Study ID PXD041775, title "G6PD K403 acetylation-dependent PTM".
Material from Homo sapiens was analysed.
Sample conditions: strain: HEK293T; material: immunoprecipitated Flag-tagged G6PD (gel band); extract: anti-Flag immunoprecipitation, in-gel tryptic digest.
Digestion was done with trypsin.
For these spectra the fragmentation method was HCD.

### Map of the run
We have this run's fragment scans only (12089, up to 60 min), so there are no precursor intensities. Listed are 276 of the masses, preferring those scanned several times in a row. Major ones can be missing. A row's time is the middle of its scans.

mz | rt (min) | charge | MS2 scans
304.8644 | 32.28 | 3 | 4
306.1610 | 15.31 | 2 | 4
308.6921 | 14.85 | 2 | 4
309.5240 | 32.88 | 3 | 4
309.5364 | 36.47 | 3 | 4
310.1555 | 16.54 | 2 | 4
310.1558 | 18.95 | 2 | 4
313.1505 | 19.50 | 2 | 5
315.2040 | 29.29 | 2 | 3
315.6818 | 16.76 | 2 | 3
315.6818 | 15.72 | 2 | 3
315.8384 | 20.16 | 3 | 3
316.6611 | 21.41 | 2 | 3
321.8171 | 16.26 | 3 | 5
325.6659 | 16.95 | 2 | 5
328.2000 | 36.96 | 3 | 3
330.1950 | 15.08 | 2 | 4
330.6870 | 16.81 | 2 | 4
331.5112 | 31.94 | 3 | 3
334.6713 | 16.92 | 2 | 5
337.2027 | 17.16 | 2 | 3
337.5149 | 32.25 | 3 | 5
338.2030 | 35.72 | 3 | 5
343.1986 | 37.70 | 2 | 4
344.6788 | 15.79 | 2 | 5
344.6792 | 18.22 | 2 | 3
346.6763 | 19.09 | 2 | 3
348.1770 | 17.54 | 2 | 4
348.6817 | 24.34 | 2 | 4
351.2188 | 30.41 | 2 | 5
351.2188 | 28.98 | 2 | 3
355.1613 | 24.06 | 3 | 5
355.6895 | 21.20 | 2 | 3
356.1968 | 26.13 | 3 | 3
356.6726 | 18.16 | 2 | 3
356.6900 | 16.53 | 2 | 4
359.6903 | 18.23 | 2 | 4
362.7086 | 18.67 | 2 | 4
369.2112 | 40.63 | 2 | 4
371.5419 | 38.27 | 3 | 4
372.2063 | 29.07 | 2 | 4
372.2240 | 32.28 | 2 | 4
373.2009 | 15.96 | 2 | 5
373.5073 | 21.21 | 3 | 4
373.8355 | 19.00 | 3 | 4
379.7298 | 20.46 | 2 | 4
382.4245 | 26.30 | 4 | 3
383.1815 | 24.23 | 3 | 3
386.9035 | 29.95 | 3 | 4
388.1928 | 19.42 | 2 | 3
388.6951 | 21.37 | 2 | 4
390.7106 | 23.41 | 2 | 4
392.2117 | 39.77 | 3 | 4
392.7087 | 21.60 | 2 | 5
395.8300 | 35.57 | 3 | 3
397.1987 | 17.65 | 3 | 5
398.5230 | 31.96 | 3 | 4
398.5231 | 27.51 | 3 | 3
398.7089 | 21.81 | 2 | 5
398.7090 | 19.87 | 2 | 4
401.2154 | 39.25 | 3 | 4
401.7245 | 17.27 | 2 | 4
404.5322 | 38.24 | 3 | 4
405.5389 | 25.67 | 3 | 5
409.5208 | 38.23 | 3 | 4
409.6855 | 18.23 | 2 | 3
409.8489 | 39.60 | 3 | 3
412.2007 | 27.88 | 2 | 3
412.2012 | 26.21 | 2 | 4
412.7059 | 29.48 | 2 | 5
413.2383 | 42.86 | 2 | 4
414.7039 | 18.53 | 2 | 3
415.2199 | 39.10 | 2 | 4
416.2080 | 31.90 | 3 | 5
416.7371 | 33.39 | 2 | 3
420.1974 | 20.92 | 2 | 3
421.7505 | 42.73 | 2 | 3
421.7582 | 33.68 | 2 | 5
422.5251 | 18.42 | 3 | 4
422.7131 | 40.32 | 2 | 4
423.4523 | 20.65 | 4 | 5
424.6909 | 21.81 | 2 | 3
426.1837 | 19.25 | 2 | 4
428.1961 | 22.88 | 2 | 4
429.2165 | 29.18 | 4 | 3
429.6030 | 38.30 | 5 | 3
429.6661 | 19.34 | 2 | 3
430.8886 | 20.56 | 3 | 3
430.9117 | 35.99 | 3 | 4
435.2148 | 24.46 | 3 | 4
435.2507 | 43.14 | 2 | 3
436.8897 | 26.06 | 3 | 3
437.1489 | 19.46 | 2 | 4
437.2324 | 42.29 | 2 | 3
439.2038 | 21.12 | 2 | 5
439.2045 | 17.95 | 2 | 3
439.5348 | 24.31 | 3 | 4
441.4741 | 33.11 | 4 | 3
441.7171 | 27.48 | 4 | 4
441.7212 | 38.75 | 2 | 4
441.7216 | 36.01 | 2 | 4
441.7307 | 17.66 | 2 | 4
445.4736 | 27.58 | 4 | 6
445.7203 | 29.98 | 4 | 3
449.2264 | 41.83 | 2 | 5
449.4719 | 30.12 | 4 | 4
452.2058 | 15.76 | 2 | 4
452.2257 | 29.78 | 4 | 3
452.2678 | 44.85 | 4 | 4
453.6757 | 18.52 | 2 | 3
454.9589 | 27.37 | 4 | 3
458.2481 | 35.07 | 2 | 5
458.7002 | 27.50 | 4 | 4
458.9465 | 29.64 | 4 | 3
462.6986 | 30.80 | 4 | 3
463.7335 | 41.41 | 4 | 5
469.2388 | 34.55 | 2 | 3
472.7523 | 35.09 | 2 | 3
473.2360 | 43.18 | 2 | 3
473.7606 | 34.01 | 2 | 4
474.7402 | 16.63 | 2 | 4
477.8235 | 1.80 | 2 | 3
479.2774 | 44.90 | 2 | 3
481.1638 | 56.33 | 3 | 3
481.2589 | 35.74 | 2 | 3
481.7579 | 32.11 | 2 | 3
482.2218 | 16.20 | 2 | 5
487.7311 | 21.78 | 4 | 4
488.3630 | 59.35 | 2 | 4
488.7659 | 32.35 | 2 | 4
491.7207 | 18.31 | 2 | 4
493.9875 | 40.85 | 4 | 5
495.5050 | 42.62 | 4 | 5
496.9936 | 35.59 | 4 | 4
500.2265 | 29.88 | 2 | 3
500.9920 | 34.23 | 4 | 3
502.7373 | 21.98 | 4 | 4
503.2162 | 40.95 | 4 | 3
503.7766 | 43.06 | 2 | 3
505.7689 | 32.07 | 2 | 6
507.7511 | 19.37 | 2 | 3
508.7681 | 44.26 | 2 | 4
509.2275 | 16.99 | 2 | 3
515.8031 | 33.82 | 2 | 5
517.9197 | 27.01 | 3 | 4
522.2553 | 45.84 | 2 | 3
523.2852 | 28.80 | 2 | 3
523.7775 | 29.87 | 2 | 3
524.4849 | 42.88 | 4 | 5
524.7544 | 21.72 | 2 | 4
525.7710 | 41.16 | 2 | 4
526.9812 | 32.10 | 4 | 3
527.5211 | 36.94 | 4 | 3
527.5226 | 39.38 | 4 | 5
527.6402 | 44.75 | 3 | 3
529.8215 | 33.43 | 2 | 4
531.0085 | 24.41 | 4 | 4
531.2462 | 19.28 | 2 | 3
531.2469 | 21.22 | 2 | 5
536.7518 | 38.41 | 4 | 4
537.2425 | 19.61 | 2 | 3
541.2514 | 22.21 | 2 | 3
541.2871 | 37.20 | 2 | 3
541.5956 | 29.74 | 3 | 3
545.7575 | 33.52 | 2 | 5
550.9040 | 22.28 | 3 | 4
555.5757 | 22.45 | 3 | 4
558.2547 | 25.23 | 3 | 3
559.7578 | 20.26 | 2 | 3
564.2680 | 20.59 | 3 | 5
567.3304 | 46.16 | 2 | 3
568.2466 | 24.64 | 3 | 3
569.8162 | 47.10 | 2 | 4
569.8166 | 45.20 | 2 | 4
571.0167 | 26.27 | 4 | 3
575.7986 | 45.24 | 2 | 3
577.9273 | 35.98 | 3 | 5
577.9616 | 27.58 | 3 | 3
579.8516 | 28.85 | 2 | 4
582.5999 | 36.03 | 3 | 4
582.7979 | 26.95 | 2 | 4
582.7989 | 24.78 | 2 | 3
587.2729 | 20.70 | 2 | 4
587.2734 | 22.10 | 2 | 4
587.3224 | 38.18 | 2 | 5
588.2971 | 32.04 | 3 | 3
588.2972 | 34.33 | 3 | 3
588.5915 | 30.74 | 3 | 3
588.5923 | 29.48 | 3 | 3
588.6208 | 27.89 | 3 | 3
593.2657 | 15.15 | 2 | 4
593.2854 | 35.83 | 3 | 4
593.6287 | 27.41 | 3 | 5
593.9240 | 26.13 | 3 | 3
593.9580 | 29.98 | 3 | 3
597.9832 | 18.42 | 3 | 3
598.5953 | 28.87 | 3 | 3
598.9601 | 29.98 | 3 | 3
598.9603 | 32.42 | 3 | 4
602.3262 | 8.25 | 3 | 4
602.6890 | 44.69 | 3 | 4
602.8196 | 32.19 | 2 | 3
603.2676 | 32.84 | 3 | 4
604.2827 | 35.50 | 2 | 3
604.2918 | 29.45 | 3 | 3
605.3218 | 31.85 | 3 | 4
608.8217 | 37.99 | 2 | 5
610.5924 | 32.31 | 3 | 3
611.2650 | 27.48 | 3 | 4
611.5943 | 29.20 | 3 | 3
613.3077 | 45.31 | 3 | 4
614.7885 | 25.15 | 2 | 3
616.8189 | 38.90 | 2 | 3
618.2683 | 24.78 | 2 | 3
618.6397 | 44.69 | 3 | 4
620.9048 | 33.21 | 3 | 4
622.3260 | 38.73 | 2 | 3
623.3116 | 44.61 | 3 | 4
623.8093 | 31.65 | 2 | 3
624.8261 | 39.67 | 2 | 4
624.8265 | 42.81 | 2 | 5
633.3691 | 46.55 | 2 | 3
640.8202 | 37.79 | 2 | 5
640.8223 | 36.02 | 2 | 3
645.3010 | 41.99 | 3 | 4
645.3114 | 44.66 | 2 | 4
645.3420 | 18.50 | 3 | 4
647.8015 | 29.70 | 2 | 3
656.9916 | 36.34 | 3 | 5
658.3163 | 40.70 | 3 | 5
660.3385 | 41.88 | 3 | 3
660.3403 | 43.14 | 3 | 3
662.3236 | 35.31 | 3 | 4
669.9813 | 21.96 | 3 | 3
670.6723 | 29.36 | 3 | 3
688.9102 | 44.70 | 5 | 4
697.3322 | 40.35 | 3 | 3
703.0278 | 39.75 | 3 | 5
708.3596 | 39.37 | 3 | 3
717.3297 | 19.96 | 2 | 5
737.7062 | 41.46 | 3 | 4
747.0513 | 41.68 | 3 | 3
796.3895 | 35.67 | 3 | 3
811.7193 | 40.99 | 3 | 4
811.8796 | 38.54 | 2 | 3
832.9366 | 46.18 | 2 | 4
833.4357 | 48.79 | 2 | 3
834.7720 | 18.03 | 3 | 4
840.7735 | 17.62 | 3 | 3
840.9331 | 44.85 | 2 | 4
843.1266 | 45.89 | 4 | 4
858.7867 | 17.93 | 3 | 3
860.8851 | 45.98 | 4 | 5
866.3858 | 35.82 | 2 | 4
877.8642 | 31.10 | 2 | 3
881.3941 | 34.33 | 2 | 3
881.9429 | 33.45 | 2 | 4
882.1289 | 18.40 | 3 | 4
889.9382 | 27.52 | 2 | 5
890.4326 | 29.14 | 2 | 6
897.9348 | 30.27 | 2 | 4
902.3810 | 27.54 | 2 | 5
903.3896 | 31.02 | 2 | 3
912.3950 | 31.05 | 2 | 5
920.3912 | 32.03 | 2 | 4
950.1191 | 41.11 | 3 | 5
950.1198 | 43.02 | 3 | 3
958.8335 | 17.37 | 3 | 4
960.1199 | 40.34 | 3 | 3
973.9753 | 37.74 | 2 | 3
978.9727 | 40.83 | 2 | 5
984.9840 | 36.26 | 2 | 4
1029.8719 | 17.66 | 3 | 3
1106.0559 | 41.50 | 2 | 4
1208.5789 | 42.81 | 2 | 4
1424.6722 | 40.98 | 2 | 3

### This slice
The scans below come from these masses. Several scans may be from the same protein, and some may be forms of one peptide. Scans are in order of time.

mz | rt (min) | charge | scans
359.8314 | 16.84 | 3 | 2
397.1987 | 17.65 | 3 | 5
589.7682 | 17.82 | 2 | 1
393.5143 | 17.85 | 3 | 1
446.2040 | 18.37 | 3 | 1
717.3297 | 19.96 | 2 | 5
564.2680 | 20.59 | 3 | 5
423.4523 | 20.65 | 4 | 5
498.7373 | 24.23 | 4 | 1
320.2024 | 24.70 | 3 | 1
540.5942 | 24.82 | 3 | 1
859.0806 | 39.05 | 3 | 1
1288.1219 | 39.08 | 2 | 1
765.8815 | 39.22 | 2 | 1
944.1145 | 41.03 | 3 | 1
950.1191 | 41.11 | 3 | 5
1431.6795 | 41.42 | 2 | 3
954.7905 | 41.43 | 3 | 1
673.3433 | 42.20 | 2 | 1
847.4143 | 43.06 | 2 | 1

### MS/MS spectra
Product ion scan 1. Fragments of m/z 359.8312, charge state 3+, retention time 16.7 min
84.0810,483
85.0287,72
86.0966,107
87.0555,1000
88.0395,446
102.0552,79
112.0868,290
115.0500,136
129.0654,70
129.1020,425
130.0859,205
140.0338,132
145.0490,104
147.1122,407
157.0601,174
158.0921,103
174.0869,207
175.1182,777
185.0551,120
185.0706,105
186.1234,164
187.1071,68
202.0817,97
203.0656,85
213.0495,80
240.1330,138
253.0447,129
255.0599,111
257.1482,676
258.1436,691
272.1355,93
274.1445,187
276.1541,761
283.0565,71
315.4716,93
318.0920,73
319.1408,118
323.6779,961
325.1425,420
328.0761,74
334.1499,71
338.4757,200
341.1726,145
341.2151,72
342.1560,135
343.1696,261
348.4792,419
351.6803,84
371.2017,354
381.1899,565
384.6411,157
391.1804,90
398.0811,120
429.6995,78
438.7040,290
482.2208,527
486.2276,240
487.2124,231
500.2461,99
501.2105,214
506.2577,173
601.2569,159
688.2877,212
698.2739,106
Match: NSDDVRDEK (prob. 99%)
Protein: Glucose-6-phosphate 1-dehydrogenase (G6PD, P11413)
Matched peaks: 84.0810 imm K-NH3, 87.0555 a1, 88.0395 imm D, 102.0552 imm E, 112.0868 imm R-NH3, 129.1020 y1-H2O, 130.0859 y1-NH3, 147.1122 y1, 174.0869 a2, 185.0551 b2-NH3, 202.0817 b2, 258.1436 y2-H2O, 274.1445 y4^2, 276.1541 y2, 318.0920 internal SDD, 323.6779 y5^2, 371.2017 internal DVR, 381.1899 y6^2, 391.1804 y3, 429.6995 y7-H2O^2, 438.7040 y7^2, 482.2208 y8^2, 486.2276 internal DDVR, 500.2461 internal VRDE

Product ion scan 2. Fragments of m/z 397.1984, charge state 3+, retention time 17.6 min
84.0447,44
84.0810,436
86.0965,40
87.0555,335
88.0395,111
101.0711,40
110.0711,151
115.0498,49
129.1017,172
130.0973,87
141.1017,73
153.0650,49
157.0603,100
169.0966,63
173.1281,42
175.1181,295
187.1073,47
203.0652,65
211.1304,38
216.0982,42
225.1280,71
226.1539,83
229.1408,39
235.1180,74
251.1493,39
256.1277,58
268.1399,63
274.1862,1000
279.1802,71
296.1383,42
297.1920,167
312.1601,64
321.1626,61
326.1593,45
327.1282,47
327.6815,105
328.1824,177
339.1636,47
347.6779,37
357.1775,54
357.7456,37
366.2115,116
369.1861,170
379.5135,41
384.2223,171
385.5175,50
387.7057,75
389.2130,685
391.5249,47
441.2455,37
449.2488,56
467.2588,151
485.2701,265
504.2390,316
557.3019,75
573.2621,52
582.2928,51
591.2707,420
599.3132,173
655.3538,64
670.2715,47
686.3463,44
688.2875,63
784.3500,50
Match: KPASTNSDDVR (prob. 99%)
Protein: Glucose-6-phosphate 1-dehydrogenase (G6PD, P11413)
Matched peaks: 84.0810 imm K-NH3, 87.0555 imm N, 88.0395 imm D, 141.1017 internal PA-CO, 169.0966 internal PA, 175.1181 y1, 203.0652 internal SD, 216.0982 internal TN, 226.1539 b2, 256.1277 internal PAS, 274.1862 y2, 279.1802 b3-H2O, 296.1383 y5^2, 297.1920 b3, 357.1775 internal PAST, 366.2115 b4-H2O, 384.2223 b4, 389.2130 y3, 391.5249 parent-NH3^3, 467.2588 b5-H2O, 485.2701 b5, 504.2390 y4, 573.2621 y5-H2O, 591.2707 y5, 599.3132 b6, 686.3463 b7, 688.2875 y6-NH3, 784.3500 b8-NH3

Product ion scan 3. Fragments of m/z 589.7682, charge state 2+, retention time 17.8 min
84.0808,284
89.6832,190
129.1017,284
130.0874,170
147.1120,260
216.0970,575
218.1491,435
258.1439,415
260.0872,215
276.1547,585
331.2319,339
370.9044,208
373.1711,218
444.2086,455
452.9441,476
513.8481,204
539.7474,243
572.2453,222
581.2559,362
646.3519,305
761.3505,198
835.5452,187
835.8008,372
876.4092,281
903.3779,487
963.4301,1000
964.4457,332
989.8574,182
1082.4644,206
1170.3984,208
Match: TNSDDVRDEK (prob. 99%)
Protein: Glucose-6-phosphate 1-dehydrogenase (G6PD, P11413)
Matched peaks: 84.0808 imm K-NH3, 129.1017 y1-H2O, 130.0874 y1-NH3, 147.1120 y1, 216.0970 b2, 258.1439 y2-H2O, 276.1547 y2, 373.1711 y3-H2O, 581.2559 parent-NH3^2, 646.3519 y5, 876.4092 y7, 903.3779 b8, 963.4301 y8

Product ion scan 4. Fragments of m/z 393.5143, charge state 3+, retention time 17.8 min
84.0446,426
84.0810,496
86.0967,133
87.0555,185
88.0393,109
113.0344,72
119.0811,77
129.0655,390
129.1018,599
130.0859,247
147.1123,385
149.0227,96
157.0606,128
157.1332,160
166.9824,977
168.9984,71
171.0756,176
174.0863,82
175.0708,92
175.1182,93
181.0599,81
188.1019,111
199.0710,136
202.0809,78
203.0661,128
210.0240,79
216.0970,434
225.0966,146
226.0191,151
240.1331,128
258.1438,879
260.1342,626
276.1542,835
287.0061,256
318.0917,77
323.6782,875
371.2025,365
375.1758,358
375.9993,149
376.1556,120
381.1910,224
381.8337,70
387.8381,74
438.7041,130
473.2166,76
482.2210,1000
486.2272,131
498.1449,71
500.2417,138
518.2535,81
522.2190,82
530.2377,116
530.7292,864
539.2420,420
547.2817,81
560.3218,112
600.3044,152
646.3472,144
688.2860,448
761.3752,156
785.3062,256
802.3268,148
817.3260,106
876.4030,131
Same neutral mass as scan 3, in a different charge state and at about the same time. The peaks in common include scan 3's b2, y1, y2, y5 and y7.
Match: TNSDDVRDEK (prob. 99%)
Protein: Glucose-6-phosphate 1-dehydrogenase (G6PD, P11413)
Matched peaks: 84.0446 imm E-H2O, 84.0810 imm K-NH3, 87.0555 imm N, 88.0393 imm D, 129.1018 y1-H2O, 130.0859 y1-NH3, 147.1123 y1, 174.0863 internal NS-CO, 175.0708 internal SD-CO, 188.1019 a2, 199.0710 b2-NH3, 202.0809 internal NS, 203.0661 internal SD, 216.0970 b2, 258.1438 y2-H2O, 276.1542 y2, 318.0917 internal SDD, 323.6782 y5^2, 371.2025 internal DVR, 381.1910 y6^2, 387.8381 parent-NH3^3, 438.7041 y7^2, 473.2166 y8-H2O^2, 482.2210 y8^2, 486.2272 internal DDVR, 500.2417 internal VRDE, 530.2377 y9-H2O^2, 530.7292 y9-NH3^2, 539.2420 y9^2, 547.2817 y4, 646.3472 y5, 761.3752 y6, 876.4030 y7

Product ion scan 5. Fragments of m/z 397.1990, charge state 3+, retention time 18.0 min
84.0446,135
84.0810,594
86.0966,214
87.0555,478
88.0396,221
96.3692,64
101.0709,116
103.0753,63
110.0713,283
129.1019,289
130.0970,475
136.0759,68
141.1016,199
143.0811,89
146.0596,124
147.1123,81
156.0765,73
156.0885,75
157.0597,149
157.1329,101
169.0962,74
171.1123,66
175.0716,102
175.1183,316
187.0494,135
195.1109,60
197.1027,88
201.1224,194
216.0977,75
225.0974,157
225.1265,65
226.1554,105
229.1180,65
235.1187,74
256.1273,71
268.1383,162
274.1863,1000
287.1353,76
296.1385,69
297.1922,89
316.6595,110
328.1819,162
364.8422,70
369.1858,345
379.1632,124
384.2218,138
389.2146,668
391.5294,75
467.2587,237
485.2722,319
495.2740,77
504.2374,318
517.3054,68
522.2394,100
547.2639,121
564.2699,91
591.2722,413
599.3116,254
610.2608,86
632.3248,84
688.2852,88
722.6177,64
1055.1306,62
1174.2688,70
The same precursor as scan 2 and at about the same time. Shared peaks include scan 2's b5, b6, y1, y2, y3, y4, y5 and y5^2.
Match: KPASTNSDDVR (prob. 99%)
Protein: Glucose-6-phosphate 1-dehydrogenase (G6PD, P11413)
Matched peaks: 84.0810 imm K-NH3, 87.0555 imm N, 88.0396 imm D, 175.1183 y1, 195.1109 y3^2, 226.1554 b2, 256.1273 internal PAS, 274.1863 y2, 287.1353 y5-H2O^2, 296.1385 y5^2, 297.1922 b3, 384.2218 b4, 389.2146 y3, 391.5294 parent-NH3^3, 467.2587 b5-H2O, 485.2722 b5, 504.2374 y4, 522.2394 y10-H2O^2, 591.2722 y5, 599.3116 b6, 688.2852 y6-NH3

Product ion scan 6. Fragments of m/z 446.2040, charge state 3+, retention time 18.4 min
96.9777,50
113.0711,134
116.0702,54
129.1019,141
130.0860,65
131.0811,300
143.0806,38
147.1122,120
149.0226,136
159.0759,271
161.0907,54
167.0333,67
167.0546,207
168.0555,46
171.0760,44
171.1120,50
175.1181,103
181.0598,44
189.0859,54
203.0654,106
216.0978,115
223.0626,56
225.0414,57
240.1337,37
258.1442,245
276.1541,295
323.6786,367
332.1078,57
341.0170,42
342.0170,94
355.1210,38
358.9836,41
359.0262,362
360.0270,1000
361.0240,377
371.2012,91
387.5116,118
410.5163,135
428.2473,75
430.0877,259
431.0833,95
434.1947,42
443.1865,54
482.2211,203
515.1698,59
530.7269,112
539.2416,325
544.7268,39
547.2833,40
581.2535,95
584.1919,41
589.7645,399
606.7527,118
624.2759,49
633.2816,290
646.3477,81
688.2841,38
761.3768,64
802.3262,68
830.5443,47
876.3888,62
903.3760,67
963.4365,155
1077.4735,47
Against scan 3, this peptide measures about 158.07 Da heavier. Recurring here: scan 3's y1, y2, y5 and y8.
Match: ASTNSDDVRDEK (prob. 99%)
Protein: Glucose-6-phosphate 1-dehydrogenase (G6PD, P11413)
Matched peaks: 129.1019 y1-H2O, 130.0860 y1-NH3, 131.0811 a2, 147.1122 y1, 159.0759 b2, 161.0907 internal ST-CO, 171.0760 internal ST-H2O, 189.0859 internal ST, 203.0654 internal SD, 216.0978 internal TN, 258.1442 y2-H2O, 276.1541 y2, 323.6786 y5^2, 371.2012 internal DVR, 443.1865 b5-H2O, 482.2211 y8^2, 530.7269 y9-NH3^2, 539.2416 y9^2, 547.2833 y4, 581.2535 y10-NH3^2, 589.7645 y10^2, 624.2759 y11-H2O^2, 633.2816 y11^2, 646.3477 y5, 761.3768 y6, 963.4365 y8, 1077.4735 y9

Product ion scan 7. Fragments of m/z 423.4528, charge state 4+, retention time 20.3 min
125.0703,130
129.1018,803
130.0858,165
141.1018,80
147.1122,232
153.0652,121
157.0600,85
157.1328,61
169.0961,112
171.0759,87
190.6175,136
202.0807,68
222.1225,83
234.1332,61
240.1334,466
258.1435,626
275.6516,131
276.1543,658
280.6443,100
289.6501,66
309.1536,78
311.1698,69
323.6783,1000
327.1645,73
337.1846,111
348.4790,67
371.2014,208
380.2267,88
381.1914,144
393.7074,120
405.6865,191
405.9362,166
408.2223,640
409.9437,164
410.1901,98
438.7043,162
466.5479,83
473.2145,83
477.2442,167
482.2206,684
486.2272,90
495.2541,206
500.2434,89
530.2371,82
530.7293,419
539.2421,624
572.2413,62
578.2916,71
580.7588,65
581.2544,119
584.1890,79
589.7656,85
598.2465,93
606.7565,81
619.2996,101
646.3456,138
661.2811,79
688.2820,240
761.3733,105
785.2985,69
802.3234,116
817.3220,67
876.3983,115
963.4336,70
Compared with scan 6, this peptide measures about 354.19 Da heavier. Shared peaks include that scan's y2, y5, y5^2, y6, y8, y8^2, y9^2 and y10^2.
Match: EKPASTNSDDVRDEK (prob. 99%)
Protein: Glucose-6-phosphate 1-dehydrogenase (G6PD, P11413)
Matched peaks: 129.1018 y1-H2O, 130.0858 y1-NH3, 147.1122 y1, 169.0961 b3-H2O^2, 202.0807 internal NS, 240.1334 b2-H2O, 258.1435 b2, 276.1543 y2, 323.6783 y5^2, 337.1846 b3-H2O, 371.2014 internal DVR, 381.1914 y6^2, 408.2223 b4-H2O, 438.7043 y7^2, 473.2145 y8-H2O^2, 482.2206 y8^2, 486.2272 internal DDVR, 495.2541 b5-H2O, 500.2434 internal VRDE, 530.2371 y9-H2O^2, 530.7293 y9-NH3^2, 539.2421 y9^2, 580.7588 y10-H2O^2, 581.2544 y10-NH3^2, 589.7656 y10^2, 646.3456 y5, 761.3733 y6, 876.3983 y7, 963.4336 y8

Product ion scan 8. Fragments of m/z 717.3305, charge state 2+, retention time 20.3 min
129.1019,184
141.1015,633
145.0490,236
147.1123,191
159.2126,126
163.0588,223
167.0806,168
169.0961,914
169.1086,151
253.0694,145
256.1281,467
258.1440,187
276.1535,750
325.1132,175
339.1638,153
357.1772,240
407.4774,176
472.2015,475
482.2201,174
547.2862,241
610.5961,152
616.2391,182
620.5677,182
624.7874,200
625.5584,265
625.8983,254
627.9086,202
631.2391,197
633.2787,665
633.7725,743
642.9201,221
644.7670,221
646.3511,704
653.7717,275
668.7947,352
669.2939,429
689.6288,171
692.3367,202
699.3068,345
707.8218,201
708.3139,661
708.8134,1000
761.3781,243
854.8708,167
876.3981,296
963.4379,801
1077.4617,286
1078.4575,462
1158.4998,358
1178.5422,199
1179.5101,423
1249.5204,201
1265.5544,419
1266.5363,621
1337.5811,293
Compared with scan 6, this peptide measures about 97.06 Da heavier. Recurring here: that scan's y2, y4, y5, y6, y8, y8^2, y9 and y11^2. Moved by the same mass: that scan's b2 to 256.1281 (b3 here).
Match: PASTNSDDVRDEK (prob. 99%)
Protein: Glucose-6-phosphate 1-dehydrogenase (G6PD, P11413)
Matched peaks: 129.1019 y1-H2O, 141.1015 a2, 147.1123 y1, 169.0961 b2, 256.1281 b3, 258.1440 y2-H2O, 276.1535 y2, 339.1638 b4-H2O, 357.1772 b4, 482.2201 y8^2, 547.2862 y4, 633.2787 y11^2, 646.3511 y5, 668.7947 y12^2, 669.2939 y12^2 M+1, 708.3139 parent-H2O^2, 708.8134 parent-NH3^2, 761.3781 y6, 876.3981 y7, 963.4379 y8, 1077.4617 y9, 1158.4998 b11, 1178.5422 y10, 1265.5544 y11

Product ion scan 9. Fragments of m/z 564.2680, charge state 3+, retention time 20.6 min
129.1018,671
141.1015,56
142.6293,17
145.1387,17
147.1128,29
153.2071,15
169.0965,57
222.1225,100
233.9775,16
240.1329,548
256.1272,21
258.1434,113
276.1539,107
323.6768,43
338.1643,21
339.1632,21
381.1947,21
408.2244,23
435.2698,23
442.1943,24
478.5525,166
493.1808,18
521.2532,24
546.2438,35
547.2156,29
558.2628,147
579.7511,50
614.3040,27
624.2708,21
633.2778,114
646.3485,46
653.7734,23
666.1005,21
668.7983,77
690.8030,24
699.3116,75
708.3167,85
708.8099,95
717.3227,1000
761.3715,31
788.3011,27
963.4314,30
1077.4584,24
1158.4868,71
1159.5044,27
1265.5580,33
Same neutral mass as scan 7, in a different charge state and at about the same time. The peaks in common include that scan's b2, y1, y2, y5, y5^2, y6, y6^2 and y8.
Match: EKPASTNSDDVRDEK (prob. 99%)
Protein: Glucose-6-phosphate 1-dehydrogenase (G6PD, P11413)
Matched peaks: 129.1018 y1-H2O, 147.1128 y1, 169.0965 b3-H2O^2, 240.1329 b2-H2O, 256.1272 internal PAS, 258.1434 b2, 276.1539 y2, 323.6768 y5^2, 338.1643 b3-NH3, 381.1947 y6^2, 408.2244 b4-H2O, 478.5525 y13^3, 521.2532 y14^3, 558.2628 parent-H2O^3, 614.3040 b6, 624.2708 y11-H2O^2, 633.2778 y11^2, 646.3485 y5, 668.7983 y12^2, 699.3116 b13-H2O^2, 708.3167 b13^2, 708.8099 y13-NH3^2, 717.3227 y13^2, 761.3715 y6, 963.4314 y8, 1077.4584 y9, 1265.5580 y11

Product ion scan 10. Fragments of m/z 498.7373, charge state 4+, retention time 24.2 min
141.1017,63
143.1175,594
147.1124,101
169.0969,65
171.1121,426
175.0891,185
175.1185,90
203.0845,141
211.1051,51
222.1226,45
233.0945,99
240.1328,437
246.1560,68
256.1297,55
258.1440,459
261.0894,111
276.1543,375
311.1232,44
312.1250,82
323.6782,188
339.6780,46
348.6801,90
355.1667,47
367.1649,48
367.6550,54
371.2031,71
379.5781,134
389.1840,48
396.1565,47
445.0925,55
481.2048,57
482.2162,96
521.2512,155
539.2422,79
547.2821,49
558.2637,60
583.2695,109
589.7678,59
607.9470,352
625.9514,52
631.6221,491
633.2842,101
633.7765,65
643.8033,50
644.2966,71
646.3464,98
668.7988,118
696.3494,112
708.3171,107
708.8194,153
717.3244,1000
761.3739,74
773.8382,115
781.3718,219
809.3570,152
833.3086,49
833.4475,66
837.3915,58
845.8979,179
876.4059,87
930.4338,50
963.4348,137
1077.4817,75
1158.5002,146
Against scan 9, this peptide measures about 301.14 Da heavier. Shared peaks include scan 9's y5^2, y6, y8, y9, y11^2, y12^2, y13^2 and y14^3.
Match: VAMEKPASTNSDDVRDEK (prob. 99%)
Protein: Glucose-6-phosphate 1-dehydrogenase (G6PD, P11413)
Matched peaks: 141.1017 internal PA-CO, 143.1175 a2, 147.1124 y1, 169.0969 internal PA, 171.1121 b2, 175.0891 internal AM-CO, 203.0845 internal AM, 233.0945 internal ME-CO, 256.1297 internal PAS, 258.1440 y2-H2O, 261.0894 internal ME, 276.1543 y2, 323.6782 y5^2, 371.2031 internal DVR, 389.1840 internal MEK, 482.2162 y8^2, 521.2512 y14^3, 539.2422 y9^2, 547.2821 y4, 589.7678 y10^2, 607.9470 y16^3, 631.6221 y17^3, 633.2842 y11^2, 646.3464 y5, 668.7988 y12^2, 708.3171 y13-H2O^2, 708.8194 y13-NH3^2, 717.3244 y13^2, 761.3739 y6, 781.3718 y14^2, 837.3915 y15-NH3^2, 845.8979 y15^2, 876.4059 y7, 963.4348 y8, 1077.4817 y9

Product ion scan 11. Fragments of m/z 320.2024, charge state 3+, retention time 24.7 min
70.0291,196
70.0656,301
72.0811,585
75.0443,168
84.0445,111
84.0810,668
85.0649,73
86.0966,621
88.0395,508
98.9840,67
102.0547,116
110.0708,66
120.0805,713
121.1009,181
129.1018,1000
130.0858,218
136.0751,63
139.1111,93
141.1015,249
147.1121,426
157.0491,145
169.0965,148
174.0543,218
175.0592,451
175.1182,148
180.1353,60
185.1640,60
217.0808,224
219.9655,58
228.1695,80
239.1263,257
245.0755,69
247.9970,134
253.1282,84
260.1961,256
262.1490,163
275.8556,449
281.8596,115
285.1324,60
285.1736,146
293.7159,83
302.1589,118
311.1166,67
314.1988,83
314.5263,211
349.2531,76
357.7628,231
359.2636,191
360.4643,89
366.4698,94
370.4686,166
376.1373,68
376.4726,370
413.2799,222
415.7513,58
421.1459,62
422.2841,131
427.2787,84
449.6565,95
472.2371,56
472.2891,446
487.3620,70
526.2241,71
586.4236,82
Match: DEKVKVLK (prob. 99%)
Protein: Glucose-6-phosphate 1-dehydrogenase (G6PD, P11413)
Matched peaks: 72.0811 imm V, 84.0445 imm E-H2O, 84.0810 imm K-NH3, 86.0966 imm L/I, 88.0395 a1, 102.0547 imm E, 129.1018 y1-H2O, 130.0858 y1-NH3, 147.1121 y1, 180.1353 y3^2, 217.0808 a2, 245.0755 b2, 260.1961 y2, 281.8596 y7^3, 293.7159 y5^2, 314.1988 parent-H2O^3, 314.5263 parent-NH3^3, 349.2531 y6-NH3^2, 357.7628 y6^2, 359.2636 y3, 413.2799 y7-H2O^2, 422.2841 y7^2, 472.2371 b4, 487.3620 y4, 586.4236 y5

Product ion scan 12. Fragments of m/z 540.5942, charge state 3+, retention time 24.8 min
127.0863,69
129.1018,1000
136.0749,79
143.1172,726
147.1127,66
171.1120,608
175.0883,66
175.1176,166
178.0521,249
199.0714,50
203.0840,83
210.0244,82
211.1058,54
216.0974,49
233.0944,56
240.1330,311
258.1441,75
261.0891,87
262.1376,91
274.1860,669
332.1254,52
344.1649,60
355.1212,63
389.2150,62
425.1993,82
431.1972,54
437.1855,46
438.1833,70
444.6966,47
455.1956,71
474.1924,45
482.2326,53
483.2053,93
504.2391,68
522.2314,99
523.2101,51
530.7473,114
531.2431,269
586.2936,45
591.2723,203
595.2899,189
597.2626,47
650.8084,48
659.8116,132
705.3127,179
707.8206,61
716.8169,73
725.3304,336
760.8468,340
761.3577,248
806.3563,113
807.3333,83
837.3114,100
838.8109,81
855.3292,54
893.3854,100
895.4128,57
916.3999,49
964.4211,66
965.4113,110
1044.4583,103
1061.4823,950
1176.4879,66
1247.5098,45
Compared with scan 10, the neutral mass is about 372.16 Da lighter. Shared peaks include that scan's b2. Shifted by that mass: scan 10's y4 to 175.1176 (y1 here), y5 to 274.1860 (y2 here), y6 to 389.2150 (y3 here), y7 to 504.2391 (y4 here), y8 to 591.2723 (y5 here).
Match: VAMEKPASTNSDDVR (prob. 99%)
Protein: Glucose-6-phosphate 1-dehydrogenase (G6PD, P11413)
Matched peaks: 143.1172 a2, 171.1120 b2, 175.0883 internal AM-CO, 175.1176 y1, 203.0840 internal AM, 216.0974 internal TN, 233.0944 internal ME-CO, 240.1330 internal EK-H2O, 258.1441 internal EK, 261.0891 internal ME, 274.1860 y2, 332.1254 internal AME, 389.2150 y3, 431.1972 b4, 504.2391 y4, 522.2314 y10-H2O^2, 531.2431 y10^2, 586.2936 y11-H2O^2, 591.2723 y5, 595.2899 y11^2, 650.8084 y12-H2O^2, 659.8116 y12^2, 705.3127 y6, 716.8169 y13-NH3^2, 725.3304 y13^2, 760.8468 y14^2, 806.3563 y7, 893.3854 y8, 964.4211 y9, 1044.4583 y10-NH3, 1061.4823 y10

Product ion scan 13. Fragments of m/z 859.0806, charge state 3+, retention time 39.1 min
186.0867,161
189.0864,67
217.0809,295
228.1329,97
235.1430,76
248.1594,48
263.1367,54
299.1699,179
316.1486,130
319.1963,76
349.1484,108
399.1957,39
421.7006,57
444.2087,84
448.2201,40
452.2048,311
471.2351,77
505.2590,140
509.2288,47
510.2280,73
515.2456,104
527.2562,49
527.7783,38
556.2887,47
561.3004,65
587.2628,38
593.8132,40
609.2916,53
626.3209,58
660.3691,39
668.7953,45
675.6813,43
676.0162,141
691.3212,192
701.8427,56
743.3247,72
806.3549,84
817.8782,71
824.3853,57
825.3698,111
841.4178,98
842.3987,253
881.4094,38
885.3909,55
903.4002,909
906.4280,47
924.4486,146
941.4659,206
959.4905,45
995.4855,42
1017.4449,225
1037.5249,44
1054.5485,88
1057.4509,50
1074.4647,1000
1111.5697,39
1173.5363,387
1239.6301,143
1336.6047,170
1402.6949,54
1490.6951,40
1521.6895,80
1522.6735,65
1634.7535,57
Match: SEVQANNVVLGQYVGNPDGEGEATK (prob. 99%)
Protein: Glucose-6-phosphate 1-dehydrogenase (G6PD, P11413)
Matched peaks: 186.0867 internal AN, 189.0864 a2, 217.0809 b2, 228.1329 internal VQ, 235.1430 internal YV-CO, 248.1594 y2, 263.1367 internal YV, 299.1699 internal VQA, 316.1486 b3, 319.1963 y3, 349.1484 internal GQY, 399.1957 internal ANNV, 444.2087 b4, 448.2201 internal GQYV, 452.2048 y9^2, 505.2590 y5, 509.2288 y10^2, 515.2456 b5, 587.2628 y12^2, 668.7953 y13^2, 691.3212 y7, 743.3247 b7, 806.3549 y8, 817.8782 y16^2, 824.3853 b8-H2O, 825.3698 b8-NH3, 842.3987 b8, 885.3909 y9-H2O, 903.4002 y9, 924.4486 b9-NH3, 941.4659 b9, 1017.4449 y10, 1037.5249 b10-NH3, 1054.5485 b10, 1057.4509 y11-NH3, 1074.4647 y11, 1111.5697 b11, 1173.5363 y12, 1239.6301 b12, 1336.6047 y13, 1402.6949 b13, 1521.6895 y15, 1634.7535 y16

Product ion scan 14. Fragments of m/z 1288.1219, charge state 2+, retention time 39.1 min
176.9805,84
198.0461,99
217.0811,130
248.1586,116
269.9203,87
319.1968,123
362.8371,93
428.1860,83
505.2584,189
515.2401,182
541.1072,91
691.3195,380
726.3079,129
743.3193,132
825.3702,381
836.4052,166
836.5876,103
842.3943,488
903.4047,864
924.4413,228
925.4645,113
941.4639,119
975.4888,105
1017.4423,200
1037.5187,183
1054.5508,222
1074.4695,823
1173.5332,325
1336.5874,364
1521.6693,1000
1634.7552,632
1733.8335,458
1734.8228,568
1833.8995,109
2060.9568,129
The same neutral mass as scan 13, in a different charge state and at about the same time. Recurring here: scan 13's y7, y9, y10, y11, y12, y13, y15 and y16.
Match: SEVQANNVVLGQYVGNPDGEGEATK (prob. 99%)
Protein: Glucose-6-phosphate 1-dehydrogenase (G6PD, P11413)
Matched peaks: 217.0811 b2, 248.1586 y2, 319.1968 y3, 428.1860 internal QANN, 505.2584 y5, 515.2401 b5, 691.3195 y7, 726.3079 b7-NH3, 743.3193 b7, 825.3702 b8-NH3, 842.3943 b8, 903.4047 y9, 924.4413 b9-NH3, 941.4639 b9, 1017.4423 y10, 1037.5187 b10-NH3, 1054.5508 b10, 1074.4695 y11, 1173.5332 y12, 1336.5874 y13, 1521.6693 y15, 1634.7552 y16, 1733.8335 y17, 1734.8228 y17 M+1, 2060.9568 y20

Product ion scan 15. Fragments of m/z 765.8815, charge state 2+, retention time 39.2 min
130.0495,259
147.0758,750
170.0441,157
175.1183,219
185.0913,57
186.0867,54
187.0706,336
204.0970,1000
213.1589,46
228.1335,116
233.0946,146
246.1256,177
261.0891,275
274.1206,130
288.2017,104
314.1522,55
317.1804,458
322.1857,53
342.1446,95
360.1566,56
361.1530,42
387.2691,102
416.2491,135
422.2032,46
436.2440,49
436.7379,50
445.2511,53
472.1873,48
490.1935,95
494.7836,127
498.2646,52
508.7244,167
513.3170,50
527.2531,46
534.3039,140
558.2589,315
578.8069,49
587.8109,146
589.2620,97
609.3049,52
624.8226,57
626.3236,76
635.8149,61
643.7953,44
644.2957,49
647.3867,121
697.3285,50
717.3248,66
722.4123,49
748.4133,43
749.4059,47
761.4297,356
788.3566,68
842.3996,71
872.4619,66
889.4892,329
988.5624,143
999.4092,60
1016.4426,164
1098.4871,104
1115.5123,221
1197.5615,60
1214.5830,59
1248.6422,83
Match: C(+57.02)ISEVQANNVVLGQ (prob. 99%)
Protein: Glucose-6-phosphate 1-dehydrogenase (G6PD, P11413)
Matched peaks: 130.0495 y1-NH3, 147.0758 y1, 186.0867 y2-H2O, 187.0706 y2-NH3, 204.0970 y2, 213.1589 internal VL, 228.1335 internal VQ, 246.1256 a2, 274.1206 b2, 317.1804 y3, 361.1530 b3, 416.2491 y4, 472.1873 b4-H2O, 490.1935 b4, 589.2620 b5, 717.3248 b6, 788.3566 b7, 999.4092 b9-NH3, 1016.4426 b9, 1098.4871 b10-NH3, 1115.5123 b10, 1197.5615 b11-NH3, 1214.5830 b11

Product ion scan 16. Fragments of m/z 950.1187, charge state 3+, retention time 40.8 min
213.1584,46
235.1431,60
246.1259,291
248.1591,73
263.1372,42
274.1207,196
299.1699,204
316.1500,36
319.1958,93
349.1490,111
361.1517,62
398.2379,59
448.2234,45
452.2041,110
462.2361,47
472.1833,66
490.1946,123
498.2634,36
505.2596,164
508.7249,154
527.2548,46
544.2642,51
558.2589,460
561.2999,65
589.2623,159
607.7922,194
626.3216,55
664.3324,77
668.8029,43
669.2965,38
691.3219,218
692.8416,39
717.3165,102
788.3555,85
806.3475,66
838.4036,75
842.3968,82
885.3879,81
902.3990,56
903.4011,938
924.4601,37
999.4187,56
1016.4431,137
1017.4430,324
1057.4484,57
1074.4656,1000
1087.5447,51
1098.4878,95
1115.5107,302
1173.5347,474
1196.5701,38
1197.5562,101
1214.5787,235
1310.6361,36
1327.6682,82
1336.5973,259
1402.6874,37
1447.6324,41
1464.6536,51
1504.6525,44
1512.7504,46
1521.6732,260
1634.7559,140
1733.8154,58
Compared with scan 14, the neutral mass is about 273.11 Da heavier. Shared peaks include that scan's y9, y10, y11, y12, y13, y15, y16 and y17. Moved by the same mass: scan 14's b2 to 490.1946 (b4 here), b5 to 788.3555 (b7 here), b7 to 1016.4431 (b9 here), b8 to 1115.5107 (b10 here), b9 to 1214.5787 (b11 here).
Match: C(+57.02)ISEVQANNVVLGQYVGNPDGEGEATK (prob. 99%)
Protein: Glucose-6-phosphate 1-dehydrogenase (G6PD, P11413)
Matched peaks: 213.1584 internal VL, 235.1431 internal YV-CO, 246.1259 a2, 248.1591 y2, 263.1372 internal YV, 274.1207 b2, 299.1699 internal VQA, 316.1500 internal SEV, 319.1958 y3, 349.1490 internal GQY, 361.1517 b3, 398.2379 internal VLGQ, 452.2041 y9^2, 462.2361 internal LGQY, 472.1833 b4-H2O, 490.1946 b4, 505.2596 y5, 589.2623 b5, 668.8029 y13^2, 691.3219 y7, 717.3165 b6, 788.3555 b7, 806.3475 y8, 902.3990 b8, 903.4011 y9, 999.4187 b9-NH3, 1016.4431 b9, 1017.4430 y10, 1074.4656 y11, 1098.4878 b10-NH3, 1115.5107 b10, 1173.5347 y12, 1196.5701 b11-H2O, 1197.5562 b11-NH3, 1214.5787 b11, 1310.6361 b12-NH3, 1327.6682 b12, 1336.5973 y13, 1447.6324 y14-NH3, 1464.6536 y14, 1504.6525 y15-NH3, 1512.7504 b14, 1521.6732 y15, 1634.7559 y16, 1733.8154 y17

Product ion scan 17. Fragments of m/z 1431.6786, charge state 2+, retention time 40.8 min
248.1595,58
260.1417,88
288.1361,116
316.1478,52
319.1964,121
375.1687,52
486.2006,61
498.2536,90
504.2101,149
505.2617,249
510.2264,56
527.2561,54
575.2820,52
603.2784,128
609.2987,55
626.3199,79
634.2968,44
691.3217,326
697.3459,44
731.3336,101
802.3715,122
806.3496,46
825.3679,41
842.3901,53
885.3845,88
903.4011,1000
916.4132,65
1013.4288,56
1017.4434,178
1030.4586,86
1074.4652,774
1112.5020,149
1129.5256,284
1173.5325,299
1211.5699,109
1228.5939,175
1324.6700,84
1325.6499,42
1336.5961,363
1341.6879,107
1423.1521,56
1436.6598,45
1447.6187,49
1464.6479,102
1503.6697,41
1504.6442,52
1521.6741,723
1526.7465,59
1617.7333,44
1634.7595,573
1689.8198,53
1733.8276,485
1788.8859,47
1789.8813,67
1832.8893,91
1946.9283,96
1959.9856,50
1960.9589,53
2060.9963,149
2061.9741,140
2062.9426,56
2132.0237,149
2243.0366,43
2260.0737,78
Compared with scan 16, this peptide measures about 14.01 Da heavier. Recurring here: that scan's y10, y11, y12, y13, y14, y15, y16 and y17. Shifted by that mass: that scan's b2 to 288.1361, b3 to 375.1687, b4 to 504.2101, b5 to 603.2784, b6 to 731.3336.
Match: C(+71.04)ISEVQANNVVLGQYVGNPDGEGEATK (prob. 75%)
Protein: Glucose-6-phosphate 1-dehydrogenase (G6PD, P11413), if the peptide is right
Matched peaks: 248.1595 y2, 260.1417 a2, 288.1361 b2, 316.1478 internal SEV, 319.1964 y3, 375.1687 b3, 486.2006 b4-H2O, 504.2101 b4, 505.2617 y5, 575.2820 a5, 603.2784 b5, 634.2968 y6, 691.3217 y7, 731.3336 b6, 802.3715 b7, 806.3496 y8, 885.3845 y9-H2O, 903.4011 y9, 916.4132 b8, 1013.4288 b9-NH3, 1017.4434 y10, 1030.4586 b9, 1074.4652 y11, 1112.5020 b10-NH3, 1129.5256 b10, 1173.5325 y12, 1211.5699 b11-NH3, 1228.5939 b11, 1336.5961 y13, 1341.6879 b12, 1423.1521 parent-NH3^2, 1447.6187 y14-NH3, 1464.6479 y14, 1503.6697 y15-H2O, 1504.6442 y15-NH3, 1521.6741 y15, 1526.7465 b14, 1617.7333 y16-NH3, 1634.7595 y16, 1689.8198 b15, 1733.8276 y17, 1788.8859 b16, 1789.8813 b16 M+1, 1832.8893 y18, 1946.9283 y19, 2060.9963 y20, 2132.0237 y21, 2243.0366 y22-NH3, 2260.0737 y22

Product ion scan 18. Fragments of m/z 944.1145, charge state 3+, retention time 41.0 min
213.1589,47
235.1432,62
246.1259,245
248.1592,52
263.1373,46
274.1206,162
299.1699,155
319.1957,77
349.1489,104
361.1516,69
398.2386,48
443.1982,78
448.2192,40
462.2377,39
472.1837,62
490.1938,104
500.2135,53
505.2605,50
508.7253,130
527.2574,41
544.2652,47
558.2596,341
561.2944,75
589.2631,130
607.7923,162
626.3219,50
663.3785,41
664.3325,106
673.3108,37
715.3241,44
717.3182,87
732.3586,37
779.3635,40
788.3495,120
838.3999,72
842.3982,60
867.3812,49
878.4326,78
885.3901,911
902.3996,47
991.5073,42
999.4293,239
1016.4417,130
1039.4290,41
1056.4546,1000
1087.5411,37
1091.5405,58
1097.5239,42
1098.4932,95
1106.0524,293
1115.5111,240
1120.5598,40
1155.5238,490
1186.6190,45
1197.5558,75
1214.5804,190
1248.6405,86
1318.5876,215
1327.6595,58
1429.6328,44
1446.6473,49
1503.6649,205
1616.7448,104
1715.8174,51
Compared with scan 16, this peptide measures about 18.01 Da lighter. The peaks in common include that scan's b8, b9, b10, b11, b12, y2, y3 and y5. Moved by the same mass, divided by the ion's charge: that scan's y7 to 673.3108, y9 to 885.3901, y9^2 to 443.1982, y10 to 999.4293, y11 to 1056.4546.
Match: C(+57.02)ISEVQANNVVLGQYVGNPDGE(-18.01)GEATK (prob. 55%); else C(+57.02)ISEVQANNVVLGQYVGNPD(-18.01)GEGEATK (prob. 25%)
The fragments leave the site open.
Protein: Glucose-6-phosphate 1-dehydrogenase (G6PD, P11413)
Matched peaks under the best match: 213.1589 internal VL, 235.1432 internal YV-CO, 246.1259 a2, 248.1592 y2, 263.1373 internal YV, 274.1206 b2, 299.1699 internal VQA, 319.1957 y3, 349.1489 internal GQY, 361.1516 b3, 398.2386 internal VLGQ, 443.1982 y9^2, 448.2192 internal GQYV, 472.1837 b4-H2O, 490.1938 b4, 505.2605 y5, 589.2631 b5, 673.3108 y7, 717.3182 b6, 788.3495 b7, 867.3812 y9-H2O, 885.3901 y9, 902.3996 b8, 999.4293 y10, 1016.4417 b9, 1039.4290 y11-NH3, 1056.4546 y11, 1098.4932 b10-NH3, 1115.5111 b10, 1155.5238 y12, 1197.5558 b11-NH3, 1214.5804 b11, 1318.5876 y13, 1327.6595 b12, 1446.6473 y14, 1503.6649 y15, 1616.7448 y16, 1715.8174 y17

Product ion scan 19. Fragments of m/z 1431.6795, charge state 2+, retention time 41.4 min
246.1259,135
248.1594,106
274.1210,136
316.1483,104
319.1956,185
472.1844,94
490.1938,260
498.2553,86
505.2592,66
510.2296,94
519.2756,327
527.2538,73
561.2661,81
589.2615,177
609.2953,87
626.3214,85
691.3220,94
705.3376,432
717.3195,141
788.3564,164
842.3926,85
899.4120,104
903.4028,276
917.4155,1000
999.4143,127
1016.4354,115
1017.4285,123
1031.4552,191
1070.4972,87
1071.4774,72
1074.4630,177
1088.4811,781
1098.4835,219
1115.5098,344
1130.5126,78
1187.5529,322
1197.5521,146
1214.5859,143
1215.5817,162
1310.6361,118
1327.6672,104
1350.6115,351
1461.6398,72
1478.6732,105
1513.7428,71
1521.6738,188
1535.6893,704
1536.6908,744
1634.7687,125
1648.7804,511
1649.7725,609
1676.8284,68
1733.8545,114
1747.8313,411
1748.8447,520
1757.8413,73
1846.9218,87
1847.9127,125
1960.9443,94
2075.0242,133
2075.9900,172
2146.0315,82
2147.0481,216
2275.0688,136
Compared with scan 16, the neutral mass is about 14.01 Da heavier. Shared peaks include that scan's b6, b7, b9, b10, b11, b12, y2 and y3. Shifted by that mass: scan 16's y5 to 519.2756, y7 to 705.3376, y9 to 917.4155, y10 to 1031.4552, y11 to 1088.4811.
Match: C(+57.02)ISEVQANNVVLGQYVGNPDGEGE(+14.02)ATK (prob. 65%); else C(+57.02)ISEVQANNVVLGQYVGNPDGE(+14.02)GEATK (prob. 20%)
The fragments leave the site open.
Protein: Glucose-6-phosphate 1-dehydrogenase (G6PD, P11413)
Matched peaks under the best match: 246.1259 a2, 248.1594 y2, 274.1210 b2, 316.1483 internal SEV, 319.1956 y3, 472.1844 b4-H2O, 490.1938 b4, 519.2756 y5, 561.2661 a5, 589.2615 b5, 705.3376 y7, 717.3195 b6, 788.3564 b7, 899.4120 y9-H2O, 917.4155 y9, 999.4143 b9-NH3, 1016.4354 b9, 1031.4552 y10, 1088.4811 y11, 1098.4835 b10-NH3, 1115.5098 b10, 1187.5529 y12, 1197.5521 b11-NH3, 1214.5859 b11, 1215.5817 b11 M+1, 1310.6361 b12-NH3, 1327.6672 b12, 1350.6115 y13, 1461.6398 y14-NH3, 1478.6732 y14, 1535.6893 y15, 1536.6908 y15 M+1, 1648.7804 y16, 1649.7725 y16 M+1, 1747.8313 y17, 1748.8447 y17 M+1, 1757.8413 b16-NH3, 1846.9218 y18, 1847.9127 y18 M+1, 1960.9443 y19, 2146.0315 y21

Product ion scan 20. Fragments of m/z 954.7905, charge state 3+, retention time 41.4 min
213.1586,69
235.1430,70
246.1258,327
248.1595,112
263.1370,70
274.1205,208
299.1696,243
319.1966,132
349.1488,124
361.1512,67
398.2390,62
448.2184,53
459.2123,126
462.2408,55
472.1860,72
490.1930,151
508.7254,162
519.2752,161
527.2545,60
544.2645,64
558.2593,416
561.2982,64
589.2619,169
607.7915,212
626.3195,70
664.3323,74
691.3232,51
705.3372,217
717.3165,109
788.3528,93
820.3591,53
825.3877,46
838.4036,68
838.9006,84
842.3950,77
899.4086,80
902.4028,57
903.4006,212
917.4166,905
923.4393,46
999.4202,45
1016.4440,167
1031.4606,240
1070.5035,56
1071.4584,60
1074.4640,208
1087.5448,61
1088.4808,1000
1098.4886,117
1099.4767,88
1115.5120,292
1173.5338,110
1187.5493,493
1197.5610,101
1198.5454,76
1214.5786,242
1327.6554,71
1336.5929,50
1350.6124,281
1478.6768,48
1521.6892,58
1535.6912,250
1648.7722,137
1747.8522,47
Against scan 16, this peptide measures about 14.02 Da heavier. Recurring here: that scan's b7, b8, b9, b10, b11, b12, y2 and y3. Shifted by that mass, divided by the ion's charge: scan 16's y5 to 519.2752, y7 to 705.3372, y8 to 820.3591, y9 to 917.4166, y9^2 to 459.2123.
Match: C(+57.02)ISEVQANNVVLGQYVGNPDGEGE(+14.02)ATK (prob. 85%)
Protein: Glucose-6-phosphate 1-dehydrogenase (G6PD, P11413)
Matched peaks: 213.1586 internal VL, 235.1430 internal YV-CO, 246.1258 a2, 248.1595 y2, 263.1370 internal YV, 274.1205 b2, 299.1696 internal VQA, 319.1966 y3, 349.1488 internal GQY, 361.1512 b3, 398.2390 internal VLGQ, 448.2184 internal GQYV, 459.2123 y9^2, 472.1860 b4-H2O, 490.1930 b4, 519.2752 y5, 589.2619 b5, 705.3372 y7, 717.3165 b6, 788.3528 b7, 820.3591 y8, 899.4086 y9-H2O, 902.4028 b8, 917.4166 y9, 999.4202 b9-NH3, 1016.4440 b9, 1031.4606 y10, 1071.4584 y11-NH3, 1088.4808 y11, 1098.4886 b10-NH3, 1115.5120 b10, 1187.5493 y12, 1197.5610 b11-NH3, 1214.5786 b11, 1327.6554 b12, 1350.6124 y13, 1478.6768 y14, 1535.6912 y15, 1648.7722 y16, 1747.8522 y17

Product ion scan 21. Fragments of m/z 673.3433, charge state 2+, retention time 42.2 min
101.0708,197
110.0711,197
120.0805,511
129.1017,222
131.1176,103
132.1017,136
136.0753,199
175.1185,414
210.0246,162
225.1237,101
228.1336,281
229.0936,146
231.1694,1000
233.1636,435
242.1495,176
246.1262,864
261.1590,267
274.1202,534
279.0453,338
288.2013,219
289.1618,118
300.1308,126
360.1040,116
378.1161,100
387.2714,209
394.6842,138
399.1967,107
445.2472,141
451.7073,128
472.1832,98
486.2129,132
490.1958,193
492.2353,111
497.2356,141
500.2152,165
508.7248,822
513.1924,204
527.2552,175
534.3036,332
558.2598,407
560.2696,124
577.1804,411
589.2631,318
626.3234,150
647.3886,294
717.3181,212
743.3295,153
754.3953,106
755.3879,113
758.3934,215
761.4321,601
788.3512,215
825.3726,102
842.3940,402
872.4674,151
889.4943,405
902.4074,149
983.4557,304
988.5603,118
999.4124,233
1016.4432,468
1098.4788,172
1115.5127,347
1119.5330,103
Relative to scan 15, the neutral mass is about 185.08 Da lighter. The peaks in common include that scan's b2, b4, b5, b6, b7, b9 and b10. Moved by the same mass: that scan's y3 to 132.1017 (y1 here), y4 to 231.1694 (y2 here).
Match: C(+57.02)ISEVQANNVVL (prob. 99%)
Protein: Glucose-6-phosphate 1-dehydrogenase (G6PD, P11413)
Matched peaks: 101.0708 imm Q, 132.1017 y1, 231.1694 y2, 246.1262 a2, 274.1202 b2, 300.1308 internal ANN, 399.1967 internal ANNV, 472.1832 b4-H2O, 490.1958 b4, 589.2631 b5, 717.3181 b6, 788.3512 b7, 902.4074 b8, 999.4124 b9-NH3, 1016.4432 b9, 1098.4788 b10-NH3, 1115.5127 b10

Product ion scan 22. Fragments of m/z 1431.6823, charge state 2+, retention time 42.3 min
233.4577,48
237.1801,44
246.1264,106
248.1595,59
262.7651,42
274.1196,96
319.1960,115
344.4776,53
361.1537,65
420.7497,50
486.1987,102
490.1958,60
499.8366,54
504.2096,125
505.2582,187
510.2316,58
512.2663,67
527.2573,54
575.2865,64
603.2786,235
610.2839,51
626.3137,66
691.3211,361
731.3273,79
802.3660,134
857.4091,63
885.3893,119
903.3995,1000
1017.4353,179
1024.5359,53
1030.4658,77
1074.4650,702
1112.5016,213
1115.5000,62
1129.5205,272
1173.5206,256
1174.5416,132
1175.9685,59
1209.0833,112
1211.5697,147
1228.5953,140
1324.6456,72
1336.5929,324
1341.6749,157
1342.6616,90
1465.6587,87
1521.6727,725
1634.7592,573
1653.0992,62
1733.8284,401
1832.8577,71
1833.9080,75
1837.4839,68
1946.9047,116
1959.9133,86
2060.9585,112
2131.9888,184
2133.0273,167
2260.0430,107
The same neutral mass as scan 20, at another charge. A modification may sit on another residue here, which would move the fragments between the two sites. Recurring here: scan 20's b2, b3, y2 and y3.
Match: C(+57.02)ISE(+14.02)VQANNVVLGQYVGNPDGEGEATK (prob. 90%)
Protein: Glucose-6-phosphate 1-dehydrogenase (G6PD, P11413)
Matched peaks: 246.1264 a2, 248.1595 y2, 274.1196 b2, 319.1960 y3, 361.1537 b3, 486.1987 b4-H2O, 504.2096 b4, 505.2582 y5, 603.2786 b5, 691.3211 y7, 731.3273 b6, 802.3660 b7, 885.3893 y9-H2O, 903.3995 y9, 1017.4353 y10, 1030.4658 b9, 1074.4650 y11, 1112.5016 b10-NH3, 1129.5205 b10, 1173.5206 y12, 1211.5697 b11-NH3, 1228.5953 b11, 1324.6456 b12-NH3, 1336.5929 y13, 1341.6749 b12, 1342.6616 y26-H2O^2, 1521.6727 y15, 1634.7592 y16, 1733.8284 y17, 1946.9047 y19, 2060.9585 y20, 2131.9888 y21, 2260.0430 y22

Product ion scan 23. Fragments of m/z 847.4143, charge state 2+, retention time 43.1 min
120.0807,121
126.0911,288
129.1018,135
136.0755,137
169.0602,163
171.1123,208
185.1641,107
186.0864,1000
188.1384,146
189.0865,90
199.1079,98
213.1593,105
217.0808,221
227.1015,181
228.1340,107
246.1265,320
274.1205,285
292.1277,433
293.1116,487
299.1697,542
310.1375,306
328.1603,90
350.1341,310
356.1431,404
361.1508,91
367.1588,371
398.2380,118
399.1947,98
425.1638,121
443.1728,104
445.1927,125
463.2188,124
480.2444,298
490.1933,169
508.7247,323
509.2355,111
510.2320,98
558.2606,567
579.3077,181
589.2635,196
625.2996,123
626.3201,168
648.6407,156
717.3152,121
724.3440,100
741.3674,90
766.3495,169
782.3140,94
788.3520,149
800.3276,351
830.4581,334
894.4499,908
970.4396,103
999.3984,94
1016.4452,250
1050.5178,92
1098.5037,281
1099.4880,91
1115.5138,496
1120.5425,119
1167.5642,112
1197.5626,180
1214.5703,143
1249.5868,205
Relative to scan 15, the neutral mass is about 163.07 Da heavier. The peaks in common include that scan's b3, b4, b5, b6, b7, b9, b10 and b11. Moved by the same mass: scan 15's y1 to 310.1375 (y2 here), y2 to 367.1588 (y3 here), y3 to 480.2444 (y4 here), y4 to 579.3077 (y5 here).
Match: C(+57.02)ISEVQANNVVLGQY (prob. 99%)
Protein: Glucose-6-phosphate 1-dehydrogenase (G6PD, P11413)
Matched peaks: 136.0755 imm Y, 246.1265 a2, 274.1205 b2, 292.1277 y2-H2O, 293.1116 y2-NH3, 299.1697 internal VQA, 310.1375 y2, 328.1603 internal NNV, 350.1341 y3-NH3, 361.1508 b3, 367.1588 y3, 398.2380 internal VLGQ, 399.1947 internal ANNV, 463.2188 y4-NH3, 480.2444 y4, 490.1933 b4, 579.3077 y5, 589.2635 b5, 717.3152 b6, 788.3520 b7, 999.3984 b9-NH3, 1016.4452 b9, 1098.5037 b10-NH3, 1115.5138 b10, 1197.5626 b11-NH3, 1214.5703 b11

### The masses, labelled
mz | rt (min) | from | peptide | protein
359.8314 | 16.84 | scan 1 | NSDDVRDEK | G6PD
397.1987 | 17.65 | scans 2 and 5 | KPASTNSDDVR | G6PD
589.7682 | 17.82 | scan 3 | TNSDDVRDEK | G6PD
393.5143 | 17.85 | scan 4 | TNSDDVRDEK | G6PD
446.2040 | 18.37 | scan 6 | ASTNSDDVRDEK | G6PD
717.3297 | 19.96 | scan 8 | PASTNSDDVRDEK | G6PD
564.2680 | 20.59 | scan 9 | EKPASTNSDDVRDEK | G6PD
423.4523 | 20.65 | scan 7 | EKPASTNSDDVRDEK | G6PD
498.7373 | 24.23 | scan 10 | VAMEKPASTNSDDVRDEK | G6PD
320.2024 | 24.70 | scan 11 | DEKVKVLK | G6PD
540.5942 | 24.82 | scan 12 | VAMEKPASTNSDDVR | G6PD
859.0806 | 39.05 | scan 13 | SEVQANNVVLGQYVGNPDGEGEATK | G6PD
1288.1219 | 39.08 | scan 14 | SEVQANNVVLGQYVGNPDGEGEATK | G6PD
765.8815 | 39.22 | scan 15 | C(+57.02)ISEVQANNVVLGQ | G6PD
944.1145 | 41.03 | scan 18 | C(+57.02)ISEVQANNVVLGQYVGNPDGE(-18.01)GEATK (site uncertain) | G6PD
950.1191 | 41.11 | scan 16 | C(+57.02)ISEVQANNVVLGQYVGNPDGEGEATK | G6PD
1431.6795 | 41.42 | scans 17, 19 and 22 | C(+57.02)ISE(+14.02)VQANNVVLGQYVGNPDGEGEATK | G6PD
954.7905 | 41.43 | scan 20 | C(+57.02)ISEVQANNVVLGQYVGNPDGEGE(+14.02)ATK | G6PD
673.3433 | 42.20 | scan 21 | C(+57.02)ISEVQANNVVL | G6PD
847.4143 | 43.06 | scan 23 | C(+57.02)ISEVQANNVVLGQY | G6PD

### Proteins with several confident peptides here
- Scans 1, 2, 3, 4, 5, 6, 7, 8, 9, 10, 11, 12, 13, 14, 15, 16, 18, 19, 20, 21, 22 and 23: 14 peptides of Glucose-6-phosphate 1-dehydrogenase (G6PD, P11413). These scans cover residues 271-320 of its 515 residues. Scan 17 may belong here too.